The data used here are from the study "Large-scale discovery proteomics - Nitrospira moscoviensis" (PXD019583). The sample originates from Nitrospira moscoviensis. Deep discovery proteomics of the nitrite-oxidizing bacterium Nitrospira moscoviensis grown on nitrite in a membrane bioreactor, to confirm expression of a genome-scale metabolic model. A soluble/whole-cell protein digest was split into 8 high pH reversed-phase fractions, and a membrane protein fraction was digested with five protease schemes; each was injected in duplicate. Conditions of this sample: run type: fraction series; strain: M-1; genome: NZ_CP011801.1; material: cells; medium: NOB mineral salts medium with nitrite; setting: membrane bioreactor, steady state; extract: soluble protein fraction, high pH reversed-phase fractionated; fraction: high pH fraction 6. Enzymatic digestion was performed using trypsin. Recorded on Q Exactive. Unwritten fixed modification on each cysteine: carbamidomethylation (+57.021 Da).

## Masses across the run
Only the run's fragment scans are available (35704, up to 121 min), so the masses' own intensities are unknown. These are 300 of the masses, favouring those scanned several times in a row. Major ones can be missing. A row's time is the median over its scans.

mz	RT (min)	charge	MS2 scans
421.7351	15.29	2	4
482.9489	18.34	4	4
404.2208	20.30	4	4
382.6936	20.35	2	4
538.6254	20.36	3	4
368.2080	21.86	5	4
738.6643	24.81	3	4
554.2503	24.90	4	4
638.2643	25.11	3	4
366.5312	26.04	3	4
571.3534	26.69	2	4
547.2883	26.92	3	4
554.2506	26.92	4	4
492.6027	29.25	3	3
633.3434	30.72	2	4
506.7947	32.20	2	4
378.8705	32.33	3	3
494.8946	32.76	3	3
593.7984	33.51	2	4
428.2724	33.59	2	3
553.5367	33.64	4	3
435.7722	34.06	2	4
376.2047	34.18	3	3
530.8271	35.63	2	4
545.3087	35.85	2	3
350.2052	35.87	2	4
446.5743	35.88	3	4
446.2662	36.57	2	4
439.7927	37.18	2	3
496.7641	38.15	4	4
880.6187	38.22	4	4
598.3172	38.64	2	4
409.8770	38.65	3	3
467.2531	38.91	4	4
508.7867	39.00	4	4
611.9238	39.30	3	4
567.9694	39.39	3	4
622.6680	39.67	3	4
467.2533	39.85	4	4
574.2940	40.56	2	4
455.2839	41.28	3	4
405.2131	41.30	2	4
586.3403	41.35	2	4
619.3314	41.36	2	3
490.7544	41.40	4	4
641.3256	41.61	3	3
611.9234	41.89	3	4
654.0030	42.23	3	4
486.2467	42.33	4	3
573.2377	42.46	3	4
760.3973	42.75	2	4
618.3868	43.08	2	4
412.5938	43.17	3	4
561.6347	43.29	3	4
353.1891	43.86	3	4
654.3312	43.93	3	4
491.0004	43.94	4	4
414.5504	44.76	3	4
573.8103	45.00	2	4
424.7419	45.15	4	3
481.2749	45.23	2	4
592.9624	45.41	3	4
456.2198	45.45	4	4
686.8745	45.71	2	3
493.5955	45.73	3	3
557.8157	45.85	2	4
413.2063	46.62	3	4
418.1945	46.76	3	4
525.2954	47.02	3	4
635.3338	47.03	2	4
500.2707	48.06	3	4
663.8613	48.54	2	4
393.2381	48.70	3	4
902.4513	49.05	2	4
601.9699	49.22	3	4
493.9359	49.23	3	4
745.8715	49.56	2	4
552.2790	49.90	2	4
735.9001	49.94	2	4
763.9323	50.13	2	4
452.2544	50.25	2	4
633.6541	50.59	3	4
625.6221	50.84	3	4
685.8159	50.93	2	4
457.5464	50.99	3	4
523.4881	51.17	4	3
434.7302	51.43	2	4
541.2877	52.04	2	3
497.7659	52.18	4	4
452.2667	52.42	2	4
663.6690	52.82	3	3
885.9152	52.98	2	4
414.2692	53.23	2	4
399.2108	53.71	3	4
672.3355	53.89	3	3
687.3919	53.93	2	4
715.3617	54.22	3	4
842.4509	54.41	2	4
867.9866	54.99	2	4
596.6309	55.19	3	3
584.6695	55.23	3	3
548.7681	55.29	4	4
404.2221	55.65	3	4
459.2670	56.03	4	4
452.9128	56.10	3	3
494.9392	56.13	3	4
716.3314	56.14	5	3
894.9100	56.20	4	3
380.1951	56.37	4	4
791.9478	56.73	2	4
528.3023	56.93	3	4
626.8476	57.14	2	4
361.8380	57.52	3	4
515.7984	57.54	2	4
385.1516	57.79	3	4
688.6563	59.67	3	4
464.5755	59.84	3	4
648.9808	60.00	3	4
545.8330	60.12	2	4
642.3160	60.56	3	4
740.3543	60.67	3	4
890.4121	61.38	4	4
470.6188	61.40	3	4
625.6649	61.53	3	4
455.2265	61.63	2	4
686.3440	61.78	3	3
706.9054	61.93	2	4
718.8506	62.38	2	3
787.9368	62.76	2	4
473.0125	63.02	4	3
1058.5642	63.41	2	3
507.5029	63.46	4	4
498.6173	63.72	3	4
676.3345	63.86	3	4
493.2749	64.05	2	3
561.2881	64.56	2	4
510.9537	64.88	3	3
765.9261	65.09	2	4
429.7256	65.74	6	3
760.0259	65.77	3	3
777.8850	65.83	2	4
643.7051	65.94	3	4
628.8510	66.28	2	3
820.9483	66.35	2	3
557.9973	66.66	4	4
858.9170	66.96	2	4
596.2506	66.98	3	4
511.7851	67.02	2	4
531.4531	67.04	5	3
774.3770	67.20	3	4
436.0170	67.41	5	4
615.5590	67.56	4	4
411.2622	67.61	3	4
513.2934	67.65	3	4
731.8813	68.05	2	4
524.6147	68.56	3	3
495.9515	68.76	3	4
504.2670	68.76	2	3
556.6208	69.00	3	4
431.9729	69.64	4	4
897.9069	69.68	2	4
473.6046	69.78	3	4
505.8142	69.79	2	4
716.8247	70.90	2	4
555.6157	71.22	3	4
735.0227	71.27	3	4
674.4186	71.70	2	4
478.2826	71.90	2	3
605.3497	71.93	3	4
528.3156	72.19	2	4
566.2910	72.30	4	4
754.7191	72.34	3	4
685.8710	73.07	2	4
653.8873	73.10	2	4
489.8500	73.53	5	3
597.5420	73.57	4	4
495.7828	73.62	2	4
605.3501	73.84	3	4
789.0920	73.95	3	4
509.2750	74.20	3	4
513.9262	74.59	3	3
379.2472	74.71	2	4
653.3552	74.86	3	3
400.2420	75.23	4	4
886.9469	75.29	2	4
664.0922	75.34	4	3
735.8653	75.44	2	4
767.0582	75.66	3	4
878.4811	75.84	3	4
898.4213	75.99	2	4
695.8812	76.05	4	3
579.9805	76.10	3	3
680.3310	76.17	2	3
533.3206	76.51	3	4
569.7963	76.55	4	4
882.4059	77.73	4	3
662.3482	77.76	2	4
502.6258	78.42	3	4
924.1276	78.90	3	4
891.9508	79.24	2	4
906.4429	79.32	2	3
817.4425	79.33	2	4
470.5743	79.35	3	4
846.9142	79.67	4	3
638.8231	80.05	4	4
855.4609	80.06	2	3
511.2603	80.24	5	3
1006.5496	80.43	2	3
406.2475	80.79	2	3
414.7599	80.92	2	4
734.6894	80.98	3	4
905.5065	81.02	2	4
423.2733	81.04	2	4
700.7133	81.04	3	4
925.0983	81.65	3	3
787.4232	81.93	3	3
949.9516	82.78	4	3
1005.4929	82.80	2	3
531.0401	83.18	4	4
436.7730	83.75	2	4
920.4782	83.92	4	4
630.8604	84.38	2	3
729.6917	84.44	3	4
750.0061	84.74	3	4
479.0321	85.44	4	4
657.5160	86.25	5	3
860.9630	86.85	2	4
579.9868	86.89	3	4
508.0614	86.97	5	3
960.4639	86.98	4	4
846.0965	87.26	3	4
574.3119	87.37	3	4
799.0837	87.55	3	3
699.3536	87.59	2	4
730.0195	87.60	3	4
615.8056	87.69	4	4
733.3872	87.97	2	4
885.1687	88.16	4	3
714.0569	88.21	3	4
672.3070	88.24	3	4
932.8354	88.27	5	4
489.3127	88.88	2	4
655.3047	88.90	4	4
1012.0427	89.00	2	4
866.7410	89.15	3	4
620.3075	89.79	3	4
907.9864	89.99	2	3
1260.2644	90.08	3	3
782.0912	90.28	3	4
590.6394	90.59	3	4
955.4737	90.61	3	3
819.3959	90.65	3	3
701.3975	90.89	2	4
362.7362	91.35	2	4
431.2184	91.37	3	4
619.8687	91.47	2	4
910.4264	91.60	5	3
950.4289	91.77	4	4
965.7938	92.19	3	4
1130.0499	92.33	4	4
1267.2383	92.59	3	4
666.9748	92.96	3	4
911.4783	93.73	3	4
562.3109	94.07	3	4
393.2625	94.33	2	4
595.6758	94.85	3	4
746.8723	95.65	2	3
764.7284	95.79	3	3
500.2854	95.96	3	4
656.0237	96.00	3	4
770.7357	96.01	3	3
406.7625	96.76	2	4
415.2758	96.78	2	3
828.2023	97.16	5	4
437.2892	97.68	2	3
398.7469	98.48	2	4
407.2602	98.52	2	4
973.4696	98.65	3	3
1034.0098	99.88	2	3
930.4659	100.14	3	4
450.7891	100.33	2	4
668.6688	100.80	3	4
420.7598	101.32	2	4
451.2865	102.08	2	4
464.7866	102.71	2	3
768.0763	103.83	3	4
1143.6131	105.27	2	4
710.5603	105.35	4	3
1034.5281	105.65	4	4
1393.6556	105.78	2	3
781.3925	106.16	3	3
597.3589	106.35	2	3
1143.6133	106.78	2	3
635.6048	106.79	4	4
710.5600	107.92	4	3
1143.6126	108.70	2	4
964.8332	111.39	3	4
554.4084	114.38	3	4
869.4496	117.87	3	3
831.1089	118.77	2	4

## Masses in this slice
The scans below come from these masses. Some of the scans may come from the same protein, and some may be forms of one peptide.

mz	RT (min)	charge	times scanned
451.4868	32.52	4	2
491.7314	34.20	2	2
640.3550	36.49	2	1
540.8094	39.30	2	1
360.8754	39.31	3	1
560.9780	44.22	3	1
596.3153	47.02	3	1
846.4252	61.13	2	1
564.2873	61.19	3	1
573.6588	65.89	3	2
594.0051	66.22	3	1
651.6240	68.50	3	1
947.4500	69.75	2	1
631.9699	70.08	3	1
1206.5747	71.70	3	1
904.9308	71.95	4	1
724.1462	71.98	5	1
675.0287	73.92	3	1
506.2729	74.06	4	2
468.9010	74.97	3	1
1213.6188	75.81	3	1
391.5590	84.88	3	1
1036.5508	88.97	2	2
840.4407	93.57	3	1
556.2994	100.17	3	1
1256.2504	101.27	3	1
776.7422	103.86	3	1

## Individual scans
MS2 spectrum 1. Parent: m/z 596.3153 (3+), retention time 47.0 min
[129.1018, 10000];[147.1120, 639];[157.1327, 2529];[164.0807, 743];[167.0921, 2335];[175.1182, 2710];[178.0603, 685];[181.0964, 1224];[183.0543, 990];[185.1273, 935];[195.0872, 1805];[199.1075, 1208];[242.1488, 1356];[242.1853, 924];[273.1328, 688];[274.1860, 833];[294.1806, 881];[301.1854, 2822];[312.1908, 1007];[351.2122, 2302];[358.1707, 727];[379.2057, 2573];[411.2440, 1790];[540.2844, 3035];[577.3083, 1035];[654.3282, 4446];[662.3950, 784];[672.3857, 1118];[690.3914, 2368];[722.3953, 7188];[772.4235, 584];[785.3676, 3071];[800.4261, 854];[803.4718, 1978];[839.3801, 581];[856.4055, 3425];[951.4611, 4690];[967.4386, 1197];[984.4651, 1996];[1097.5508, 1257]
Call: AIGHPTILQAMNEHVR
Confidence: near certain, 99%
Peak labels: y5 = 654.3282 | y7 = 856.4055 | y6 = 785.3676 | y4 = 540.2844 | y1 = 175.1182 | b4 = 379.2057 | a2 = 157.1327 | b7 = 690.3914 | internal GH-CO = 167.0921 | a4 = 351.2122 | y8 = 984.4651 | b8 = 803.4718 | internal GH = 195.0872 | y3 = 411.2440 | b3 = 242.1488 | y9 = 1097.5508 | internal PT-H2O = 181.0964 | internal PT = 199.1075 | y8-NH3 = 967.4386 | b7-H2O = 672.3857 | b6 = 577.3083 | internal PTI = 312.1908 | b2 = 185.1273 | internal PTI-H2O = 294.1806 | y2 = 274.1860 | a7 = 662.3950 | y7-NH3 = 839.3801

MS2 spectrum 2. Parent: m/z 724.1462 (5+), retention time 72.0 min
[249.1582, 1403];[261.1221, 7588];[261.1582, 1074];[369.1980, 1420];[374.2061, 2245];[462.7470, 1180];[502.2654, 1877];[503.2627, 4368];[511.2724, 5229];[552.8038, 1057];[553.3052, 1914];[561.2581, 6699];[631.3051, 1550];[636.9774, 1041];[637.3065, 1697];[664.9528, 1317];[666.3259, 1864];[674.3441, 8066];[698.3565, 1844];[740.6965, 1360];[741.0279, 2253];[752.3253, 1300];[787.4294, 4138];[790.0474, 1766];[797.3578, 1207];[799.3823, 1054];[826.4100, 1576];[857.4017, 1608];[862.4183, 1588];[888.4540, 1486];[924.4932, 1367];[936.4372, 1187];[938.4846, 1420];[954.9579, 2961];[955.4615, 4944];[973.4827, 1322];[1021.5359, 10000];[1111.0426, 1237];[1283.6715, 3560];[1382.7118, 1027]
Call: LEPYLQECGYSTYHTGPTHVYVPHLIGEEAR
Confidence: very likely, 90%
Peak labels: y9 = 1021.5359 | y6 = 674.3441 | internal PY = 261.1221 | y5 = 561.2581 | y9(2+) = 511.2724 | y7 = 787.4294 | y11 = 1283.6715 | y10(3+) = 374.2061 | y9-H2O(2+) = 502.2654 | internal PYLQE = 631.3051 | y17(2+) = 938.4846 | y8 = 924.4932 | y8(2+) = 462.7470
Probable co-eluting peptide: IFPVDSEHSAIFQSLEGHR, 3+, precursor 723.69. Ions: b2 = 261.1582 | y3 = 369.1980 | y6 = 698.3565 | y7 = 826.4100 | y8 = 973.4827

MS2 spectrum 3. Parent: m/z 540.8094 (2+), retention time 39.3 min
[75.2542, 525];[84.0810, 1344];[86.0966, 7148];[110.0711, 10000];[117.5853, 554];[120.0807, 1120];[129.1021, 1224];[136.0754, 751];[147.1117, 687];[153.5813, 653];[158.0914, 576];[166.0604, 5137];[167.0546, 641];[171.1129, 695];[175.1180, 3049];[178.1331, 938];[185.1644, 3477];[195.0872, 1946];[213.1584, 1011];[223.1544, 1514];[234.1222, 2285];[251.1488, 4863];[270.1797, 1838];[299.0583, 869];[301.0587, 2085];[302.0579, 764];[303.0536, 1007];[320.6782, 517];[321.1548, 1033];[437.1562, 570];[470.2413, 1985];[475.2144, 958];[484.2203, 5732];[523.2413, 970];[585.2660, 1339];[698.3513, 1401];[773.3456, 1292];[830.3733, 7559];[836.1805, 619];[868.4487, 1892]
Call: VLGLLDGTHR
Confidence: near certain, 99%
Peak labels: imm(H) = 110.0711 | imm(L/I) = 86.0966 | a2 = 185.1644 | y1 = 175.1180 | y4 = 470.2413 | y8 = 868.4487 | b3 = 270.1797 | y6 = 698.3513 | y5 = 585.2660 | b2 = 213.1584 | internal LG = 171.1129 | y1-NH3 = 158.0914

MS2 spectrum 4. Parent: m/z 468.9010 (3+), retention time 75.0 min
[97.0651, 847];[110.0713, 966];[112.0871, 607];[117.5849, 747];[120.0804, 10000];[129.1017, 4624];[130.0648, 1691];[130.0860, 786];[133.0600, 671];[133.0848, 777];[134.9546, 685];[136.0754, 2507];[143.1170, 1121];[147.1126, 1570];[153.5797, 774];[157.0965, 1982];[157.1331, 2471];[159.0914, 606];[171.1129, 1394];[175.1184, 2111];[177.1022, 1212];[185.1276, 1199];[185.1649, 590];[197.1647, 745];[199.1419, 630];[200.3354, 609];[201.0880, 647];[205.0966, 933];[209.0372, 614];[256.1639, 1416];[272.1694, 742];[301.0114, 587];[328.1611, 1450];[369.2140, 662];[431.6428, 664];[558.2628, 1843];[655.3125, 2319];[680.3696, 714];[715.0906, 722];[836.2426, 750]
Call: VVGFEAFPGYYR
Confidence: very likely, 90%
Peak labels: imm(F) = 120.0804 | imm(Y) = 136.0754 | y5 = 655.3125 | y1 = 175.1184 | y4 = 558.2628 | y5(2+) = 328.1611 | b3 = 256.1639 | b2 = 199.1419 | imm(R-NH3) = 112.0871

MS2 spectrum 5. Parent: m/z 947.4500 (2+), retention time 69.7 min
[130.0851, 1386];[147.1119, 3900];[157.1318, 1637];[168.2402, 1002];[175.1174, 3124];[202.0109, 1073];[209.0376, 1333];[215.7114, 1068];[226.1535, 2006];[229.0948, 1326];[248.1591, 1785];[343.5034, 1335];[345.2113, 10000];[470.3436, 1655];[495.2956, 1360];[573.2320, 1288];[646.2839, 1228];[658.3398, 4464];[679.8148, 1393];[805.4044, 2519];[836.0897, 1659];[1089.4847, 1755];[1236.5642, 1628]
Call: KPDGTFQWEFPTDPTK
Confidence: very likely, 90%
Peak labels: y3 = 345.2113 | y6 = 658.3398 | y1 = 147.1119 | y7 = 805.4044 | b2 = 226.1535 | y2 = 248.1591 | b9 = 1089.4847 | b10 = 1236.5642 | y1-NH3 = 130.0851 | internal PDGTFQ = 646.2839

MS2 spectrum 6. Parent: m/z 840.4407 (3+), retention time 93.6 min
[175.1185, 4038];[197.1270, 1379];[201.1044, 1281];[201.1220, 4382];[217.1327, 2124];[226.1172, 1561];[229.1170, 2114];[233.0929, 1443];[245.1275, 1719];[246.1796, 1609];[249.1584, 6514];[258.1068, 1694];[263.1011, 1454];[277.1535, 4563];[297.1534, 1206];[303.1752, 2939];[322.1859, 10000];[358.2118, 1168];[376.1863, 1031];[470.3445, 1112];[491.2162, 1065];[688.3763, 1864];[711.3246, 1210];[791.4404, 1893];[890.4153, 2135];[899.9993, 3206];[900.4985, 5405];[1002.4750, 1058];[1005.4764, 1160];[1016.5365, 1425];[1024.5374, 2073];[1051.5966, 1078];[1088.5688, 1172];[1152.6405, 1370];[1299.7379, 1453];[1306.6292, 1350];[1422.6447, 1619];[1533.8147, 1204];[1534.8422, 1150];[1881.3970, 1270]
Call: DLFDVEPPAPHGIILTNPPYGVR at M+2
Confidence: very likely, 90%
Peak labels: y17(2+) iso1 = 900.4985 | a2 = 201.1220 | y1 = 175.1185 | y17(2+) = 899.9993 | b2 = 229.1170 | y6 = 688.3763 | y12 = 1299.7379 | b4 = 491.2162 | b3 = 376.1863

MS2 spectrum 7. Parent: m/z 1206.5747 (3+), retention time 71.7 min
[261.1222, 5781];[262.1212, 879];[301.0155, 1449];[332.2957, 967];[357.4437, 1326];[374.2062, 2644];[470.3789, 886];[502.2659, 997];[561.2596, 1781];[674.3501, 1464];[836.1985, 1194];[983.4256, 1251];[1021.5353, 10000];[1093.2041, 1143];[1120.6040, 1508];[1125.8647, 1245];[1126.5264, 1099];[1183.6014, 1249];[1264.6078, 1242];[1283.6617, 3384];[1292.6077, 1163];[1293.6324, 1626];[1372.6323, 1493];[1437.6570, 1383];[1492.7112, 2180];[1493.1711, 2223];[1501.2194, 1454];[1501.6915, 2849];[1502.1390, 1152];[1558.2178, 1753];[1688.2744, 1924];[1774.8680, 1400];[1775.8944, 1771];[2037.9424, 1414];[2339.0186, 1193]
Call: LEPYLQ[+0.9840]ECGYSTYHTGPTHVYVPHLIGEEAR
Confidence: toss-up, 45%
Alternatives: LEPYLQECGYSTYHTGPTHVYVPHLIGEEAR at M+1, toss-up, 45%
Peak labels for the first candidate: y9 = 1021.5353 | internal PY = 261.1222 | y11 = 1283.6617 | y26(2+) = 1501.6915 | internal PYL = 374.2062 | y26-NH3(2+) = 1493.1711 | y29(2+) = 1688.2744 | y5 = 561.2596 | y27(2+) = 1558.2178 | y10 = 1120.6040 | y24(2+) = 1372.6323 | y6 = 674.3501 | y23(2+) = 1292.6077 | y9-H2O(2+) = 502.2659

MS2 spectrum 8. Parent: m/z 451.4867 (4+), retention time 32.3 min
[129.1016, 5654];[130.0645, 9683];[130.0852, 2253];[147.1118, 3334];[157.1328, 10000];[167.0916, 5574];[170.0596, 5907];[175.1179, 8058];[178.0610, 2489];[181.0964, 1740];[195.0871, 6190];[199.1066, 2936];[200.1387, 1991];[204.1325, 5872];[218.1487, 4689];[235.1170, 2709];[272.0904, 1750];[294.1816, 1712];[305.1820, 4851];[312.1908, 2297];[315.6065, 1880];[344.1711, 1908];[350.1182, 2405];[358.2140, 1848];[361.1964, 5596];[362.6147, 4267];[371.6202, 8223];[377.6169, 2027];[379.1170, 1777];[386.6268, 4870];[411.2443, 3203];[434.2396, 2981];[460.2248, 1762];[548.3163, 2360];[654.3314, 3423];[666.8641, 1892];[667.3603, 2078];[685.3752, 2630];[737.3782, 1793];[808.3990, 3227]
Relative to scan 1, the neutral mass is about 15.99 Da heavier. Recurring here: scan 1's y1, y3 and y5.
Call: AIGHPTILQAM[+15.9949]NEHVR
Confidence: toss-up, 60%
Alternatives: none of these, toss-up, 40%
Peak labels: a2 = 157.1328 | y1 = 175.1179 | b4-H2O = 361.1964 | y5 = 654.3314 | y3 = 411.2443 | internal PTI = 312.1908 | internal LQAM[+15.9949] = 460.2248 | internal PTI-H2O = 294.1816

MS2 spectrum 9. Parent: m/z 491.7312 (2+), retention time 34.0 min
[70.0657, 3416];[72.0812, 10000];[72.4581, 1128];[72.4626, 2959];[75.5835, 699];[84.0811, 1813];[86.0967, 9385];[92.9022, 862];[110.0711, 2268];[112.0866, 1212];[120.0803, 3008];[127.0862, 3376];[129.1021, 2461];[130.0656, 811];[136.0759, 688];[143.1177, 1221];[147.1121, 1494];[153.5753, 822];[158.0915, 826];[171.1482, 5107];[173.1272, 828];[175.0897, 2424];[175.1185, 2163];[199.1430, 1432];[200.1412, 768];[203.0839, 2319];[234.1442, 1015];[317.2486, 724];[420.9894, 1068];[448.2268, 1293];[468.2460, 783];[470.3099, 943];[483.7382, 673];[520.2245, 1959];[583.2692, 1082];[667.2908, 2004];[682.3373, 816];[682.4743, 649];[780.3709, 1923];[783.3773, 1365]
Call: AMIFCQGR
Confidence: near certain, 98%
Peak labels: imm(L/I) = 86.0967 | imm(F) = 120.0803 | a2 = 175.0897 | b2 = 203.0839 | y1 = 175.1185 | y5 = 667.2908 | y4 = 520.2245 | y6 = 780.3709 | imm(R-NH3) = 112.0866 | y1-NH3 = 158.0915

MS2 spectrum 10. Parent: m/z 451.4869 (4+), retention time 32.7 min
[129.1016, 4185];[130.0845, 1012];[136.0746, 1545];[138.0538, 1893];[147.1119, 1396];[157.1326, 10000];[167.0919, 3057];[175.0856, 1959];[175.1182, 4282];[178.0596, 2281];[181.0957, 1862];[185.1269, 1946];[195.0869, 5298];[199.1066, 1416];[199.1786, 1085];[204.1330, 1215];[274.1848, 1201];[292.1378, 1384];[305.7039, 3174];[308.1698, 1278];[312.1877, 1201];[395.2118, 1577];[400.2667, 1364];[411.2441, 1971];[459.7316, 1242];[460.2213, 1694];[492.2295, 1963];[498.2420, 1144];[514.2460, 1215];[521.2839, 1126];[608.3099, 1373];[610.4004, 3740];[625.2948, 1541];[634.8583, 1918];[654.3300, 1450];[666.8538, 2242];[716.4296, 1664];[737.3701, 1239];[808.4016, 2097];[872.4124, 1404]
Against scan 1, the neutral mass is about 15.99 Da heavier. The peaks in common include that scan's b2, y1, y2, y3 and y5. Moved by the same mass: that scan's y7 to 872.4124.
Call: AIGHPTILQAM[+15.9949]NEHVR
Confidence: very likely, 90%
Peak labels: a2 = 157.1326 | y1 = 175.1182 | y7-CH4SO = 808.4016 | y3 = 411.2441 | y8-NH3(2+) = 492.2295 | b2 = 185.1269 | internal LQAM[+15.9949] = 460.2213 | y5 = 654.3300 | y7 = 872.4124 | internal GHP = 292.1378 | internal IGH = 308.1698 | y6-CH4SO = 737.3701 | internal PTI = 312.1877 | y2 = 274.1848

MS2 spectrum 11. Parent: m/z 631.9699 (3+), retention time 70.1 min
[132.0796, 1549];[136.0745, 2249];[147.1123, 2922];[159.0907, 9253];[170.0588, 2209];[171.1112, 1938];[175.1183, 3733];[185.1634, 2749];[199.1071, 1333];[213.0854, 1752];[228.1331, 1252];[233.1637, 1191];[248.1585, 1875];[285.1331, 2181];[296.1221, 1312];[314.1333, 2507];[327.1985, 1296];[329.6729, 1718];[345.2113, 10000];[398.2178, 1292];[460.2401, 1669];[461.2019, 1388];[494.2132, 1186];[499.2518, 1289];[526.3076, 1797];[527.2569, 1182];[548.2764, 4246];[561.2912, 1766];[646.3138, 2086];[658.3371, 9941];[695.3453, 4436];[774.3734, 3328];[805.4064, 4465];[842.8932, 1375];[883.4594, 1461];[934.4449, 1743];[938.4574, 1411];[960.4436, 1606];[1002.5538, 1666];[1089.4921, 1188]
The same neutral mass as scan 5, at another charge and at about the same time. Shared peaks include scan 5's b9, y1, y2, y3, y6 and y7.
Call: KPDGTFQWEFPTDPTK
Confidence: near certain, 99%
Peak labels: y3 = 345.2113 | y6 = 658.3371 | imm(W) = 159.0907 | y7 = 805.4064 | b7 = 774.3734 | y1 = 147.1123 | internal PTD = 314.1333 | b6 = 646.3138 | internal PT-CO = 171.1112 | y2 = 248.1585 | y5 = 561.2912 | internal PD = 213.0854 | y8 = 934.4449 | y6(2+) = 329.6729 | y4 = 460.2401 | b8 = 960.4436 | internal FPTD = 461.2019 | internal PT = 199.1071 | internal PTD-H2O = 296.1221 | y3-H2O = 327.1985 | b5 = 499.2518 | b9 = 1089.4921

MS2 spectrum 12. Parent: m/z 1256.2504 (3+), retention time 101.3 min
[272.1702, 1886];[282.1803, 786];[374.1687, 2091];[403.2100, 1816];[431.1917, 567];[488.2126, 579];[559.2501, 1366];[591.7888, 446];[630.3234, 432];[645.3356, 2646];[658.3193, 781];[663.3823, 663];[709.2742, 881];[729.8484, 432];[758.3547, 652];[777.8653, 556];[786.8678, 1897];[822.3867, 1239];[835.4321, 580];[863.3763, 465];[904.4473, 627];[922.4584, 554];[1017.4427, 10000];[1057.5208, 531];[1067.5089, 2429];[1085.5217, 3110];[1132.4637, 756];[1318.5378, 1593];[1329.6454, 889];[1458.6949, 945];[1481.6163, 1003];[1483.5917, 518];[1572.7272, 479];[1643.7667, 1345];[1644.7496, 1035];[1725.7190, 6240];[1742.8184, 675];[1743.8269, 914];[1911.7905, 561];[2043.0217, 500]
Call: IVELAHGDSYPFEGGAVISVPFYGEDPCDLEMPR
Confidence: near certain, 99%
Peak labels: y8 = 1017.4427 | y14 = 1725.7190 | b10 = 1085.5217 | y5 = 645.3356 | b10-H2O = 1067.5089 | internal PFE = 374.1687 | b15(2+) = 786.8678 | y2 = 272.1702 | y3 = 403.2100 | y11 = 1318.5378 | internal PFEGGA = 559.2501 | b16 = 1643.7667 | b16(2+) = 822.3867 | y12 = 1481.6163 | b13 = 1458.6949 | b17 iso1 = 1743.8269 | b12 = 1329.6454 | y9 = 1132.4637 | b17 = 1742.8184 | b6 = 663.3823 | b14(2+) = 758.3547 | b9-H2O = 904.4473 | b8 = 835.4321 | internal PFEGG = 488.2126 | internal PFEG = 431.1917 | y16 = 1911.7905 | b15-H2O(2+) = 777.8653 | b9 = 922.4584 | a10 = 1057.5208 | b15 = 1572.7272 | y14(2+) = 863.3763 | b11(2+) = 591.7888 | b13(2+) = 729.8484

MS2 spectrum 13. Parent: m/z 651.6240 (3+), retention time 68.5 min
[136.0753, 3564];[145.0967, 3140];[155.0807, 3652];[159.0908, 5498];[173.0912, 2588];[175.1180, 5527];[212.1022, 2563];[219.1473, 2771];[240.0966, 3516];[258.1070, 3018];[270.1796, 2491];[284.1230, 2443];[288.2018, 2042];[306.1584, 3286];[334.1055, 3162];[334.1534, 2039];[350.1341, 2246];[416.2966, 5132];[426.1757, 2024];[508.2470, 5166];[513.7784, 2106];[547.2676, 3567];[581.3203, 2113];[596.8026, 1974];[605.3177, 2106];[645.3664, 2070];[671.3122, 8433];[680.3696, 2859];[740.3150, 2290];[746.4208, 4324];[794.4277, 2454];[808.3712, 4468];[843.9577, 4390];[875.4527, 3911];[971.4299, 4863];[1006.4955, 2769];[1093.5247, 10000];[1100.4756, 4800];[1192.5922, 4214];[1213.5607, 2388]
Call: KFSDMMIEYHYGFER
Confidence: near certain, 99%
Peak labels: y5 = 671.3122 | y1 = 175.1180 | y4 = 508.2470 | y7 = 971.4299 | y8 = 1100.4756 | y6 = 808.3712 | imm(Y) = 136.0753 | internal SDM = 334.1055 | y9 = 1213.5607 | b6 = 740.3150 | internal FSD = 350.1341
Probable co-eluting peptide: ATEQWFVSMETNDLRK, 3+, precursor 652.32. Ions: b2 = 173.0912 | y3 = 416.2966 | y5 = 645.3664 | y7 = 875.4527 | y8 = 1006.4955 | y9 = 1093.5247 | y10 = 1192.5922

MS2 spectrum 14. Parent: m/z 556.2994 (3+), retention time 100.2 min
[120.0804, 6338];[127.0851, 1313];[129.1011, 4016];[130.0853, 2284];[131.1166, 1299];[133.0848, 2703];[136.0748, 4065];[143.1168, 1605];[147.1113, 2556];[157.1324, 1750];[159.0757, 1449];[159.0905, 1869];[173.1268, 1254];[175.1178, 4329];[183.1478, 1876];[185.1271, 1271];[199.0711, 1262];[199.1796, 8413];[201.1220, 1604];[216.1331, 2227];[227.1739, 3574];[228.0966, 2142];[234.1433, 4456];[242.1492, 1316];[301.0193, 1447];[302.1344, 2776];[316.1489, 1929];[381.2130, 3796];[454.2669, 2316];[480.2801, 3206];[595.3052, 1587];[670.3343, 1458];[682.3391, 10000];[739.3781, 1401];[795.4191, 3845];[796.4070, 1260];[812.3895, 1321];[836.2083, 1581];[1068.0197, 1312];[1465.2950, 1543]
Call: LLASSIDTAISDVFSK
Confidence: near certain, 99%
Peak labels: y6 = 682.3391 | a2 = 199.1796 | imm(F) = 120.0804 | y2 = 234.1433 | y1-H2O = 129.1011 | y7 = 795.4191 | y3 = 381.2130 | b2 = 227.1739 | y4 = 480.2801 | internal SDV = 302.1344 | y1 = 147.1113 | b5-H2O = 454.2669 | y1-NH3 = 130.0853 | y2-H2O = 216.1331 | internal SID = 316.1489 | internal LA-CO = 157.1324 | internal SI = 201.1220 | y5 = 595.3052 | internal AS = 159.0757 | internal LA = 185.1271 | internal SI-CO = 173.1268

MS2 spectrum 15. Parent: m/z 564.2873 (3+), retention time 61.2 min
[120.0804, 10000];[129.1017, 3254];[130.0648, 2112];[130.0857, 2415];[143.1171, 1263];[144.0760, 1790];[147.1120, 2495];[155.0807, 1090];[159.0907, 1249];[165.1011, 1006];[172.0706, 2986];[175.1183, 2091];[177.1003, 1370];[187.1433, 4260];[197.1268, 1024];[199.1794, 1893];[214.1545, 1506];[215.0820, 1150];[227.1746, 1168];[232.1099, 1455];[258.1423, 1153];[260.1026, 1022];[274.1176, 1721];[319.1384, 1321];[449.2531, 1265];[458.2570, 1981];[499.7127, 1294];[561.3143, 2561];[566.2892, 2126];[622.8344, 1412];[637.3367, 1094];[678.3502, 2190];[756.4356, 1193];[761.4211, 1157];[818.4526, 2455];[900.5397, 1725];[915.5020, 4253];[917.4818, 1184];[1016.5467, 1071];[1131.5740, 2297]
Call: NGFQIDVTRPTWEK
Confidence: near certain, 99%
Peak labels: imm(F) = 120.0804 | y1-H2O = 129.1017 | b2 = 172.0706 | y1 = 147.1120 | y1-NH3 = 130.0857 | y9 = 1131.5740 | y11-NH3(2+) = 678.3502 | y9(2+) = 566.2892 | a2 = 144.0760 | y10(2+) = 622.8344 | b3 = 319.1384 | imm(W) = 159.0907 | y7 = 917.4818 | y2-H2O = 258.1423 | y8 = 1016.5467

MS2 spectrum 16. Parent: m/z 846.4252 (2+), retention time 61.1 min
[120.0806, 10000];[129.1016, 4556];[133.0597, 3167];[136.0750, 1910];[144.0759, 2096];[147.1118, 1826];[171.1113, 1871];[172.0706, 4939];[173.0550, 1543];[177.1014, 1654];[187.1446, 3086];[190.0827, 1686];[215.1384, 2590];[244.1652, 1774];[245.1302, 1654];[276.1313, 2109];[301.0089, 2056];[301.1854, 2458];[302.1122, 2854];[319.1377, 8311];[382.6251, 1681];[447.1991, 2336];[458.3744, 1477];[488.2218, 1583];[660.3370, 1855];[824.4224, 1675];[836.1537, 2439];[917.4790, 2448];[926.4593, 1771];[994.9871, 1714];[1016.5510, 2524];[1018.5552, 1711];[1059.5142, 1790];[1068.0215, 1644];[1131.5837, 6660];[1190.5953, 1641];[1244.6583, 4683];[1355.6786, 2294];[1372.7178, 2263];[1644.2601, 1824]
Call: NGFQIDVTRPTWEK at M+1
Confidence: near certain, 99%
Peak labels: imm(F) = 120.0806 | b3 = 319.1377 | y9 = 1131.5837 | b2 = 172.0706 | y10 = 1244.6583 | y1-H2O = 129.1016 | b3-NH3 = 302.1122 | y8 = 1016.5510 | y7 = 917.4790 | b4 = 447.1991 | y11-NH3 = 1355.6786 | y11 = 1372.7178 | internal FQ = 276.1313 | a2 = 144.0759 | y5 = 660.3370 | y1 = 147.1118

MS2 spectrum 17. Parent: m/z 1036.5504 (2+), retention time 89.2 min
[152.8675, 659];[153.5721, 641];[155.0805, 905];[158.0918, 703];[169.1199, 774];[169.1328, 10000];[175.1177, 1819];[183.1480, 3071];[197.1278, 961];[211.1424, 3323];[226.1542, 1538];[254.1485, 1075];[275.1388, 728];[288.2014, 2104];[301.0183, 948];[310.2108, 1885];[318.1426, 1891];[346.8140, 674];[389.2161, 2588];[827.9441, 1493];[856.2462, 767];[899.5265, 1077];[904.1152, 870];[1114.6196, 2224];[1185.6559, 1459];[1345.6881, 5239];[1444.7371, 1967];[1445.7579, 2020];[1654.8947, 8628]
Call: YGPVPLVCASQQQLLELR at M+1
Confidence: near certain, 99%
Peak labels: internal PV-CO = 169.1328 | y14 = 1654.8947 | y11 = 1345.6881 | internal PL = 211.1424 | internal PL-CO = 183.1480 | y9 = 1114.6196 | y2 = 288.2014 | y12 = 1444.7371 | b3 = 318.1426 | internal VPL = 310.2108 | y1 = 175.1177 | y14(2+) = 827.9441 | y10 = 1185.6559 | y7 = 899.5265 | internal GPV = 254.1485 | internal PV = 197.1278 | internal GP = 155.0805 | y1-NH3 = 158.0918

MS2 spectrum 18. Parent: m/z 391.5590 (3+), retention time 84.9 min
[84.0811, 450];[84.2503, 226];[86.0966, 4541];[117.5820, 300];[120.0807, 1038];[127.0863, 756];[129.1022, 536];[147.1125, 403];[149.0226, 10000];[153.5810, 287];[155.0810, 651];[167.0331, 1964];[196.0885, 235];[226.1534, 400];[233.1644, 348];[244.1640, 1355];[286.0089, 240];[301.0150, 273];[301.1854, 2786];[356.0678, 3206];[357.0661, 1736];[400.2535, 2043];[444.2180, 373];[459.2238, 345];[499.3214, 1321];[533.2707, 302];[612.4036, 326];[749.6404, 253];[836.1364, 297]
Call: no reliable match

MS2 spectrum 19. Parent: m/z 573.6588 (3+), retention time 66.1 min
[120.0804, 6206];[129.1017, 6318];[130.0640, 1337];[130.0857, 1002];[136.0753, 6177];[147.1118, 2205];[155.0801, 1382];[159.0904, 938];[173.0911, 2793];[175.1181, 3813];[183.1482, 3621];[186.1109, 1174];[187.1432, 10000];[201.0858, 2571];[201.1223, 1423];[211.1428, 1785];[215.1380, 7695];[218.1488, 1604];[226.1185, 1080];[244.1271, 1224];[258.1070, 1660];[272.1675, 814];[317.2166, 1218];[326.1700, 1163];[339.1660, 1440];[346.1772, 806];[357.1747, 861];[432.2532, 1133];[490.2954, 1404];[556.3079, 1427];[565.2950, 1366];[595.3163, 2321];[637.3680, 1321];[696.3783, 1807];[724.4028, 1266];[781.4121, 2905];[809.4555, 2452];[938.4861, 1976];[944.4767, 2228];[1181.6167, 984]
Call: TLIPLDKETIYASVR
Confidence: near certain, 99%
Peak labels: a2 = 187.1432 | b2 = 215.1380 | imm(Y) = 136.0753 | y1 = 175.1181 | internal IP-CO = 183.1482 | y7 = 809.4555 | y5 = 595.3163 | y8 = 938.4861 | y12(2+) = 696.3783 | internal IP = 211.1428 | internal DK = 244.1271 | internal PLD = 326.1700 | y4 = 432.2532 | y10 = 1181.6167

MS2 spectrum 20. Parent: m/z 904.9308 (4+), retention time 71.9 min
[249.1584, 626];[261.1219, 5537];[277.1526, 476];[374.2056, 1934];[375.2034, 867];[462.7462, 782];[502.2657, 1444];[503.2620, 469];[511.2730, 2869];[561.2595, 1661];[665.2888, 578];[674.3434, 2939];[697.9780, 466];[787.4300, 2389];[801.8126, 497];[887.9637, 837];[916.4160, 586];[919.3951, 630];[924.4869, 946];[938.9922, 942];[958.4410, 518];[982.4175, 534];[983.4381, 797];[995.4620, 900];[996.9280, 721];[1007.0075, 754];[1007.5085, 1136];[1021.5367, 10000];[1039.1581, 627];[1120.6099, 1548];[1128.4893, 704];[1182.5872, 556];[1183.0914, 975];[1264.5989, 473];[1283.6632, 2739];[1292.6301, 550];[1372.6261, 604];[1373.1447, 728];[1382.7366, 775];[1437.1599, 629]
Same neutral mass as scan 2, at another charge and at about the same time. Shared peaks include scan 2's y6, y7, y8, y8(2+), y9, y9(2+), y10(3+) and y11.
Call: LEPYLQECGYSTYHTGPTHVYVPHLIGEEAR
Confidence: near certain, 99%
Peak labels: y9 = 1021.5367 | internal PY = 261.1219 | y6 = 674.3434 | y9(2+) = 511.2730 | y11 = 1283.6632 | y7 = 787.4300 | y10(3+) = 374.2056 | y5 = 561.2595 | y10 = 1120.6099 | y9-H2O(2+) = 502.2657 | y18(2+) iso1 = 1007.5085 | y21(2+) iso1 = 1183.0914 | y8 = 924.4869 | y3 = 375.2034 | y16(2+) = 887.9637 | y8(2+) = 462.7462 | y12 = 1382.7366 | y18(2+) = 1007.0075 | y25(2+) = 1437.1599 | internal YL-CO = 249.1584 | y24(2+) = 1372.6261 | y21(2+) = 1182.5872 | y23(2+) = 1292.6301 | y25(3+) = 958.4410 | internal YL = 277.1526

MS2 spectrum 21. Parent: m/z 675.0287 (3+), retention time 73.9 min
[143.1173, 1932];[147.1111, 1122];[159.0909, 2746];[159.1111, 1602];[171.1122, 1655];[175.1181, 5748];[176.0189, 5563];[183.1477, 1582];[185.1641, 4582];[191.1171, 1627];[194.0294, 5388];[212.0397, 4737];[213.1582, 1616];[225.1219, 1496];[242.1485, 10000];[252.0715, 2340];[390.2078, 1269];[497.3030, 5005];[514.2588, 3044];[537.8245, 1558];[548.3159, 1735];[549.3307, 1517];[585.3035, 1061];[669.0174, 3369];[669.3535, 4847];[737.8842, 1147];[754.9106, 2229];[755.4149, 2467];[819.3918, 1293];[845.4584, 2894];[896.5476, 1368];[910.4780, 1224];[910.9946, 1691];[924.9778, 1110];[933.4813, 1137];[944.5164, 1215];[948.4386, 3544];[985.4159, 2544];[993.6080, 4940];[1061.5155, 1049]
Call: RLEDAYAELVSARPYLR at M+1
Confidence: near certain, 99%
Peak labels: y1 = 175.1181 | parent-NH3(3+) iso1 = 669.3535 | b8 = 948.4386 | parent-NH3(3+) = 669.0174 | b4 = 514.2588 | y7-NH3 = 845.4584 | y13(2+) iso1 = 755.4149 | y13(2+) = 754.9106 | y4 = 548.3159 | b3-H2O(2+) = 191.1171 | y9(2+) = 537.8245 | b7 = 819.3918 | y8-NH3 = 944.5164 | b13(2+) = 737.8842 | y16(2+) = 933.4813 | y16-NH3(2+) = 924.9778 | b5 = 585.3035 | b9 = 1061.5155

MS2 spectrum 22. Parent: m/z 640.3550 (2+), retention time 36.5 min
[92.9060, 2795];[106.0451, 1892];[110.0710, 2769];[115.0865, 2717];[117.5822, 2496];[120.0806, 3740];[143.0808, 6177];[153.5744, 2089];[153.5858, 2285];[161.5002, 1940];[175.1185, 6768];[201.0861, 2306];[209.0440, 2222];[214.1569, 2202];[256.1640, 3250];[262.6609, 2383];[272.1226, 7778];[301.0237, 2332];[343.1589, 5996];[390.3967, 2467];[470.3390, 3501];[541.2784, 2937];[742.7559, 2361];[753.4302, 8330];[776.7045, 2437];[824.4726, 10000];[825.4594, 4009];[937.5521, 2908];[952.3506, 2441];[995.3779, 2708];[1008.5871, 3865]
Call: AAEALALVQTHR
Confidence: near certain, 99%
Peak labels: y7 = 824.4726 | y6 = 753.4302 | b3 = 272.1226 | y1 = 175.1185 | b2 = 143.0808 | b4 = 343.1589 | y9 = 1008.5871 | internal ALA = 256.1640 | y4 = 541.2784 | y8 = 937.5521 | imm(H) = 110.0710 | a2 = 115.0865 | internal AE = 201.0861

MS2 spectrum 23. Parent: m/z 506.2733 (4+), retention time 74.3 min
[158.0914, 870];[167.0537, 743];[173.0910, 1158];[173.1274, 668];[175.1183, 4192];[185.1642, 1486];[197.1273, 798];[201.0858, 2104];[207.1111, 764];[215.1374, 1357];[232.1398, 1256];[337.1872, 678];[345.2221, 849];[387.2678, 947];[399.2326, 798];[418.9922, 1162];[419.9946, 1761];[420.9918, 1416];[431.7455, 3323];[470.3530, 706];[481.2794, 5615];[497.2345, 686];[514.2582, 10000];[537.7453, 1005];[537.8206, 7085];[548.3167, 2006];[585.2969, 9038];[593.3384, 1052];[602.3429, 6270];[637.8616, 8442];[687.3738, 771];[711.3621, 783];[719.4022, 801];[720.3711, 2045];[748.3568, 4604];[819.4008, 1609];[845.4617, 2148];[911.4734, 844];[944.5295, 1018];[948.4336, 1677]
Call: RLEDAYAELVSARPYLR
Confidence: near certain, 99%
Peak labels: b4 = 514.2582 | b5 = 585.2969 | y11(2+) = 637.8616 | y9(2+) = 537.8206 | y10(2+) = 602.3429 | y8(2+) = 481.2794 | b6 = 748.3568 | y1 = 175.1183 | y7(2+) = 431.7455 | y7-NH3 = 845.4617 | internal AE = 201.0858 | y4 = 548.3167 | b8 = 948.4336 | b7 = 819.4008 | internal AE-CO = 173.0910 | y10-H2O(2+) = 593.3384 | y8-NH3 = 944.5295 | y1-NH3 = 158.0914 | b3 = 399.2326 | b4-NH3 = 497.2345

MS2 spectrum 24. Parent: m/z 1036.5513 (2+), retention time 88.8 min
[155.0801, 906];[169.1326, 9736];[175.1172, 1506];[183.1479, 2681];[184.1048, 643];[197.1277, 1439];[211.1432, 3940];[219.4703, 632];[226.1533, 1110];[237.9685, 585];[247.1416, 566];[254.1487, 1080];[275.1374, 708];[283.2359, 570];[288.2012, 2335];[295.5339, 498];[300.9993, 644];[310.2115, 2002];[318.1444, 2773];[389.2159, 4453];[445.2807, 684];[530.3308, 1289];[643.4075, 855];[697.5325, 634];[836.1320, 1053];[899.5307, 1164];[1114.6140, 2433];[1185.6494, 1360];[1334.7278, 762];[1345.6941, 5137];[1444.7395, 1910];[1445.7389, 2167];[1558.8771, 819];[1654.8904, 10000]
Call: YGPVPLVCASQQQLLELR at M+1
Confidence: near certain, 99%
Peak labels: b15 = 1654.8904 | internal PV-CO = 169.1326 | y11 = 1345.6941 | internal PL = 211.1432 | b3 = 318.1444 | internal PL-CO = 183.1479 | y9 = 1114.6140 | y2 = 288.2012 | y12 iso1 = 1445.7389 | internal VPL = 310.2115 | y12 = 1444.7395 | y1 = 175.1172 | internal PV = 197.1277 | y10 = 1185.6494 | y4 = 530.3308 | y7 = 899.5307 | internal GPV = 254.1487 | internal GP = 155.0801 | y5 = 643.4075

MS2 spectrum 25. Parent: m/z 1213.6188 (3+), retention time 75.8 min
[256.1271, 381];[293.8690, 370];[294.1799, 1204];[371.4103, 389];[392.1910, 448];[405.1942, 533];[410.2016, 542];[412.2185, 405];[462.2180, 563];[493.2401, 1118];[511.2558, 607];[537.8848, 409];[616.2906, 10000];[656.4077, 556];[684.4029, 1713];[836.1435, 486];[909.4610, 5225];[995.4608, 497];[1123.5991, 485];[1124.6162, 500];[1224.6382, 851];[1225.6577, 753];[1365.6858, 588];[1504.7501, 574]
Call: KVNAASLPADGVTPKEPEPESTPAMPLPPVPGGPTTS at M+2
Confidence: toss-up, 60%
Alternatives: none of these, toss-up, 40%
Peak labels: y7 = 616.2906 | y10 = 909.4610 | b7 = 684.4029 | internal PPV = 294.1799 | b13 = 1224.6382 | y5 = 462.2180 | a7 = 656.4077 | internal PGGPT = 410.2016 | y4 = 405.1942 | b12 = 1123.5991 | internal GPT = 256.1271

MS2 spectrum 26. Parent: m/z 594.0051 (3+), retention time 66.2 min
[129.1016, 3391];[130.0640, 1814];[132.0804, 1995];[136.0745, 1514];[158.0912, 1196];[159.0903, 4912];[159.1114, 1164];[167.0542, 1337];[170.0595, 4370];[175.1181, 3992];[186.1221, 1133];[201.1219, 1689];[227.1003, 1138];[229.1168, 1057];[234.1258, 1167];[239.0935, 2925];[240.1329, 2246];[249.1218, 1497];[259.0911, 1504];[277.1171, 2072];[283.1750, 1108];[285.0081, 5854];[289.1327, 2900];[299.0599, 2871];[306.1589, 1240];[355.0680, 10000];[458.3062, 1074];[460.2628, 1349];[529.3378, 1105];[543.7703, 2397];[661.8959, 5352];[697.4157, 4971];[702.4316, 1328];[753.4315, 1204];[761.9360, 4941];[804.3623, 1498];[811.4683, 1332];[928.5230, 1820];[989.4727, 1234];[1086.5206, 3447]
Call: ASVEAPLRENLAAGLLR
Confidence: very likely, 90%
Peak labels: y12(2+) = 661.8959 | y13(2+) = 697.4157 | y14(2+) = 761.9360 | y1 = 175.1181 | b3-H2O = 240.1329 | y15(2+) = 811.4683 | y1-NH3 = 158.0912 | y5 = 529.3378 | y4 = 458.3062
Probable co-eluting peptide: WFEEVPGKNDDVWR, 3+, precursor 592.95. Ions: y3 = 460.2628 | y6 = 804.3623 | y8 = 989.4727 | y9 = 1086.5206

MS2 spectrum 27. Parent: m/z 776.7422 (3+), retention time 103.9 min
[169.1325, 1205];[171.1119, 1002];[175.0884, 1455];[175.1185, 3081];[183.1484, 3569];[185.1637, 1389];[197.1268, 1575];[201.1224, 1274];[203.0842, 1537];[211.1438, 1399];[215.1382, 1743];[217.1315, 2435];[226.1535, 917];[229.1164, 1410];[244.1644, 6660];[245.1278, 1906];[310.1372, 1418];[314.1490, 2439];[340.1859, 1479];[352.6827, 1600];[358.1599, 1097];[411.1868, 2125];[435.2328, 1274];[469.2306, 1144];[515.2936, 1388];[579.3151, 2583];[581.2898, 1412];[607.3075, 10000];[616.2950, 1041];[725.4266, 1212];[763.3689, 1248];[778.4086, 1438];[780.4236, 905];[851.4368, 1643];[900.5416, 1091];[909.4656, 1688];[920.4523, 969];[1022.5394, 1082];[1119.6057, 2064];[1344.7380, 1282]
Call: VAPPDTPVPFSTPLEEFFLPK
Confidence: very likely, 90%
Peak labels: y2 = 244.1644 | y9 = 1119.6057 | y7 = 909.4656 | b6 = 581.2898 | b2 = 171.1119 | y2-H2O = 226.1535 | y6 = 780.4236

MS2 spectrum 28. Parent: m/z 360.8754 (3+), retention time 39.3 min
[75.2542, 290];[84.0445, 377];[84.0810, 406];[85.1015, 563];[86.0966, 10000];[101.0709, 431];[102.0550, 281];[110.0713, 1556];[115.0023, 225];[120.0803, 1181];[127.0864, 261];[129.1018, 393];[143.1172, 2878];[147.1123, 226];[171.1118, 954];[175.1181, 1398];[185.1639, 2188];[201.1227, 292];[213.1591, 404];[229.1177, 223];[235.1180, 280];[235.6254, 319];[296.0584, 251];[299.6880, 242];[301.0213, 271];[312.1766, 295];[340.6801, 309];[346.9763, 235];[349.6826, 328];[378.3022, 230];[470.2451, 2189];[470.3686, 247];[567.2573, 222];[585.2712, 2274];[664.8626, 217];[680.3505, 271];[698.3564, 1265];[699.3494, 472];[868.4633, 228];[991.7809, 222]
The same neutral mass as scan 3, at another charge and at about the same time. Shared peaks include scan 3's b2, y1, y4, y5, y6 and y8.
Call: VLGLLDGTHR
Confidence: near certain, 99%
Peak labels: imm(L/I) = 86.0966 | internal LG-CO = 143.1172 | y5 = 585.2712 | y4 = 470.2451 | a2 = 185.1639 | imm(H) = 110.0713 | y1 = 175.1181 | y6 = 698.3564 | internal LG = 171.1118 | b2 = 213.1591 | y6(2+) = 349.6826 | y4(2+) = 235.6254 | y6-H2O(2+) = 340.6801 | y2 = 312.1766 | internal LD-CO = 201.1227 | y6-H2O = 680.3505 | y8 = 868.4633 | internal LD = 229.1177 | y5-H2O = 567.2573

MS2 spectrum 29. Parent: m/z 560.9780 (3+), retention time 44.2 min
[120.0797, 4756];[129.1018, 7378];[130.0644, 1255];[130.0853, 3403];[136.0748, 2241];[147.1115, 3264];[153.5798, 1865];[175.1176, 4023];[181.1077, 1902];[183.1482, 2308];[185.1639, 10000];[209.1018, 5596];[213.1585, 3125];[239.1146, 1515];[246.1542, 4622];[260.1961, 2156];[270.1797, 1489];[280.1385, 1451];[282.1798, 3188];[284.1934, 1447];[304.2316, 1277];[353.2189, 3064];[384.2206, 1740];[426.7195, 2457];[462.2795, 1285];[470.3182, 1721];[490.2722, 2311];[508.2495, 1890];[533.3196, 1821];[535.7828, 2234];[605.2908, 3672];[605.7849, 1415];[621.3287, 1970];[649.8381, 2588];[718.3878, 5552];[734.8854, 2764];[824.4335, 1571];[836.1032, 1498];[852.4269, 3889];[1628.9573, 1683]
Relative to scan 28, this peptide measures about 600.31 Da heavier. The peaks in common include scan 28's b2. Moved by the same mass, divided by the ion's charge: scan 28's y4(2+) to 535.7828 (y9(2+) here), y6(2+) to 649.8381 (y11(2+) here).
Call: VLGLLDGTHRTEEIK
Confidence: very likely, 90%
Peak labels: a2 = 185.1639 | y1-H2O = 129.1018 | y1-NH3 = 130.0853 | y1 = 147.1115 | b2 = 213.1585 | y13(2+) = 734.8854 | y11(2+) = 649.8381 | y9(2+) = 535.7828 | y2 = 260.1961 | b3 = 270.1797 | internal LGL = 284.1934
Probable co-eluting peptide: IRHTASGELPLFDAR, 3+, precursor 561.63. Ions: y1 = 175.1176 | y2 = 246.1542 | y4 = 508.2495 | y5 = 621.3287 | y6 = 718.3878 | b8 = 852.4269

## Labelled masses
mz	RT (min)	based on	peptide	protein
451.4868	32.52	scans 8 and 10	AIGHPTILQAM[+15.9949]NEHVR	Uncharacterized protein (A0A0K2GB14)
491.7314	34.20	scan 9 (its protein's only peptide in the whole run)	AMIFCQGR	atoC (rests on one peptide)
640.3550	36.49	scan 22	AAEALALVQTHR	Uncharacterized protein (A0A0K2GB14)
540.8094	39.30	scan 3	VLGLLDGTHR	Metallo-beta-lactamase domain-containing protein (A0A0K2GIW5)
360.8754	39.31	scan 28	VLGLLDGTHR	Metallo-beta-lactamase domain-containing protein (A0A0K2GIW5)
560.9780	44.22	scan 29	VLGLLDGTHRTEEIK	Metallo-beta-lactamase domain-containing protein (A0A0K2GIW5)
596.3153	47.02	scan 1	AIGHPTILQAMNEHVR	Uncharacterized protein (A0A0K2GB14)
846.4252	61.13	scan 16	NGFQIDVTRPTWEK at M+1	Putative SAM-dependent methyltransferase (A0A0K2GGA7)
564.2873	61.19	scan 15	NGFQIDVTRPTWEK	Putative SAM-dependent methyltransferase (A0A0K2GGA7)
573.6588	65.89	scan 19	TLIPLDKETIYASVR	bkdAB
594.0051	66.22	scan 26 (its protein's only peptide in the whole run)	ASVEAPLRENLAAGLLR	rlmL (rests on one peptide)
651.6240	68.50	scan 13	KFSDMMIEYHYGFER	Putative SAM-dependent methyltransferase (A0A0K2GGA7)
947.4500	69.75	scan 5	KPDGTFQWEFPTDPTK	Metallo-beta-lactamase domain-containing protein (A0A0K2GIW5)
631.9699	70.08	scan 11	KPDGTFQWEFPTDPTK	Metallo-beta-lactamase domain-containing protein (A0A0K2GIW5)
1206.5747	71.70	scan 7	LEPYLQ[+0.9840]ECGYSTYHTGPTHVYVPHLIGEEAR (uncertain)	Putative SAM-dependent methyltransferase (A0A0K2GGA7)
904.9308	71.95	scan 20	LEPYLQECGYSTYHTGPTHVYVPHLIGEEAR	Putative SAM-dependent methyltransferase (A0A0K2GGA7)
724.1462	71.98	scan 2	LEPYLQECGYSTYHTGPTHVYVPHLIGEEAR	Putative SAM-dependent methyltransferase (A0A0K2GGA7)
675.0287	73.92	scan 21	RLEDAYAELVSARPYLR at M+1	Metallo-beta-lactamase domain-containing protein (A0A0K2GIW5)
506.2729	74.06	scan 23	RLEDAYAELVSARPYLR	Metallo-beta-lactamase domain-containing protein (A0A0K2GIW5)
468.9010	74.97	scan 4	VVGFEAFPGYYR	Putative SAM-dependent methyltransferase (A0A0K2GGA7)
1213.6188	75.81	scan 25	KVNAASLPADGVTPKEPEPESTPAMPLPPVPGGPTTS at M+2 (uncertain)	Uncharacterized protein (A0A0K2GB14), if the peptide is right
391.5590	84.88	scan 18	unknown	-
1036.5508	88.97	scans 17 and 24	YGPVPLVCASQQQLLELR at M+1	Metallo-beta-lactamase domain-containing protein (A0A0K2GIW5)
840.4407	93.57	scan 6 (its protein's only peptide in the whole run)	DLFDVEPPAPHGIILTNPPYGVR at M+2	rlmL (rests on one peptide)
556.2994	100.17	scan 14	LLASSIDTAISDVFSK	Metallo-beta-lactamase domain-containing protein (A0A0K2GIW5)
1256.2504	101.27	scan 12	IVELAHGDSYPFEGGAVISVPFYGEDPCDLEMPR	Metallo-beta-lactamase domain-containing protein (A0A0K2GIW5)
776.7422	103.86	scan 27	VAPPDTPVPFSTPLEEFFLPK	bkdAB

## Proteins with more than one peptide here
- Scans 1, 10 and 22: 2 peptides of Uncharacterized protein (NITMOv2_1741, A0A0K2GB14). These scans cover residues 69-96 of its 186 residues. Scans 8 and 25 may belong here too.
- Scans 2, 4, 7, 13, 15, 16 and 20: 4 peptides of Putative SAM-dependent methyltransferase (NITMOv2_3497, A0A0K2GGA7). These scans cover residues 52-65, 152-163 and 256-301 of its 314 residues.
- Scans 3, 5, 11, 12, 14, 17, 21, 23, 24, 28 and 29: 7 peptides of Metallo-beta-lactamase domain-containing protein (NITMOv2_4524, A0A0K2GIW5). These scans cover residues 52-67, 79-95, 103-118, 154-168, 313-346 and 386-403 of its 542 residues.
- Scans 6 and 26: 2 peptides of Ribosomal RNA large subunit methyltransferase L (rlmL, A0A0K2GCQ2). These scans cover residues 171-187 and 290-312 of its 390 residues.
- Scans 19 and 27: 2 peptides of 2-oxoisovalerate dehydrogenase, beta subunit (bkdAB, A0A0K2G6B2). These scans cover residues 243-257 and 297-317 of its 331 residues.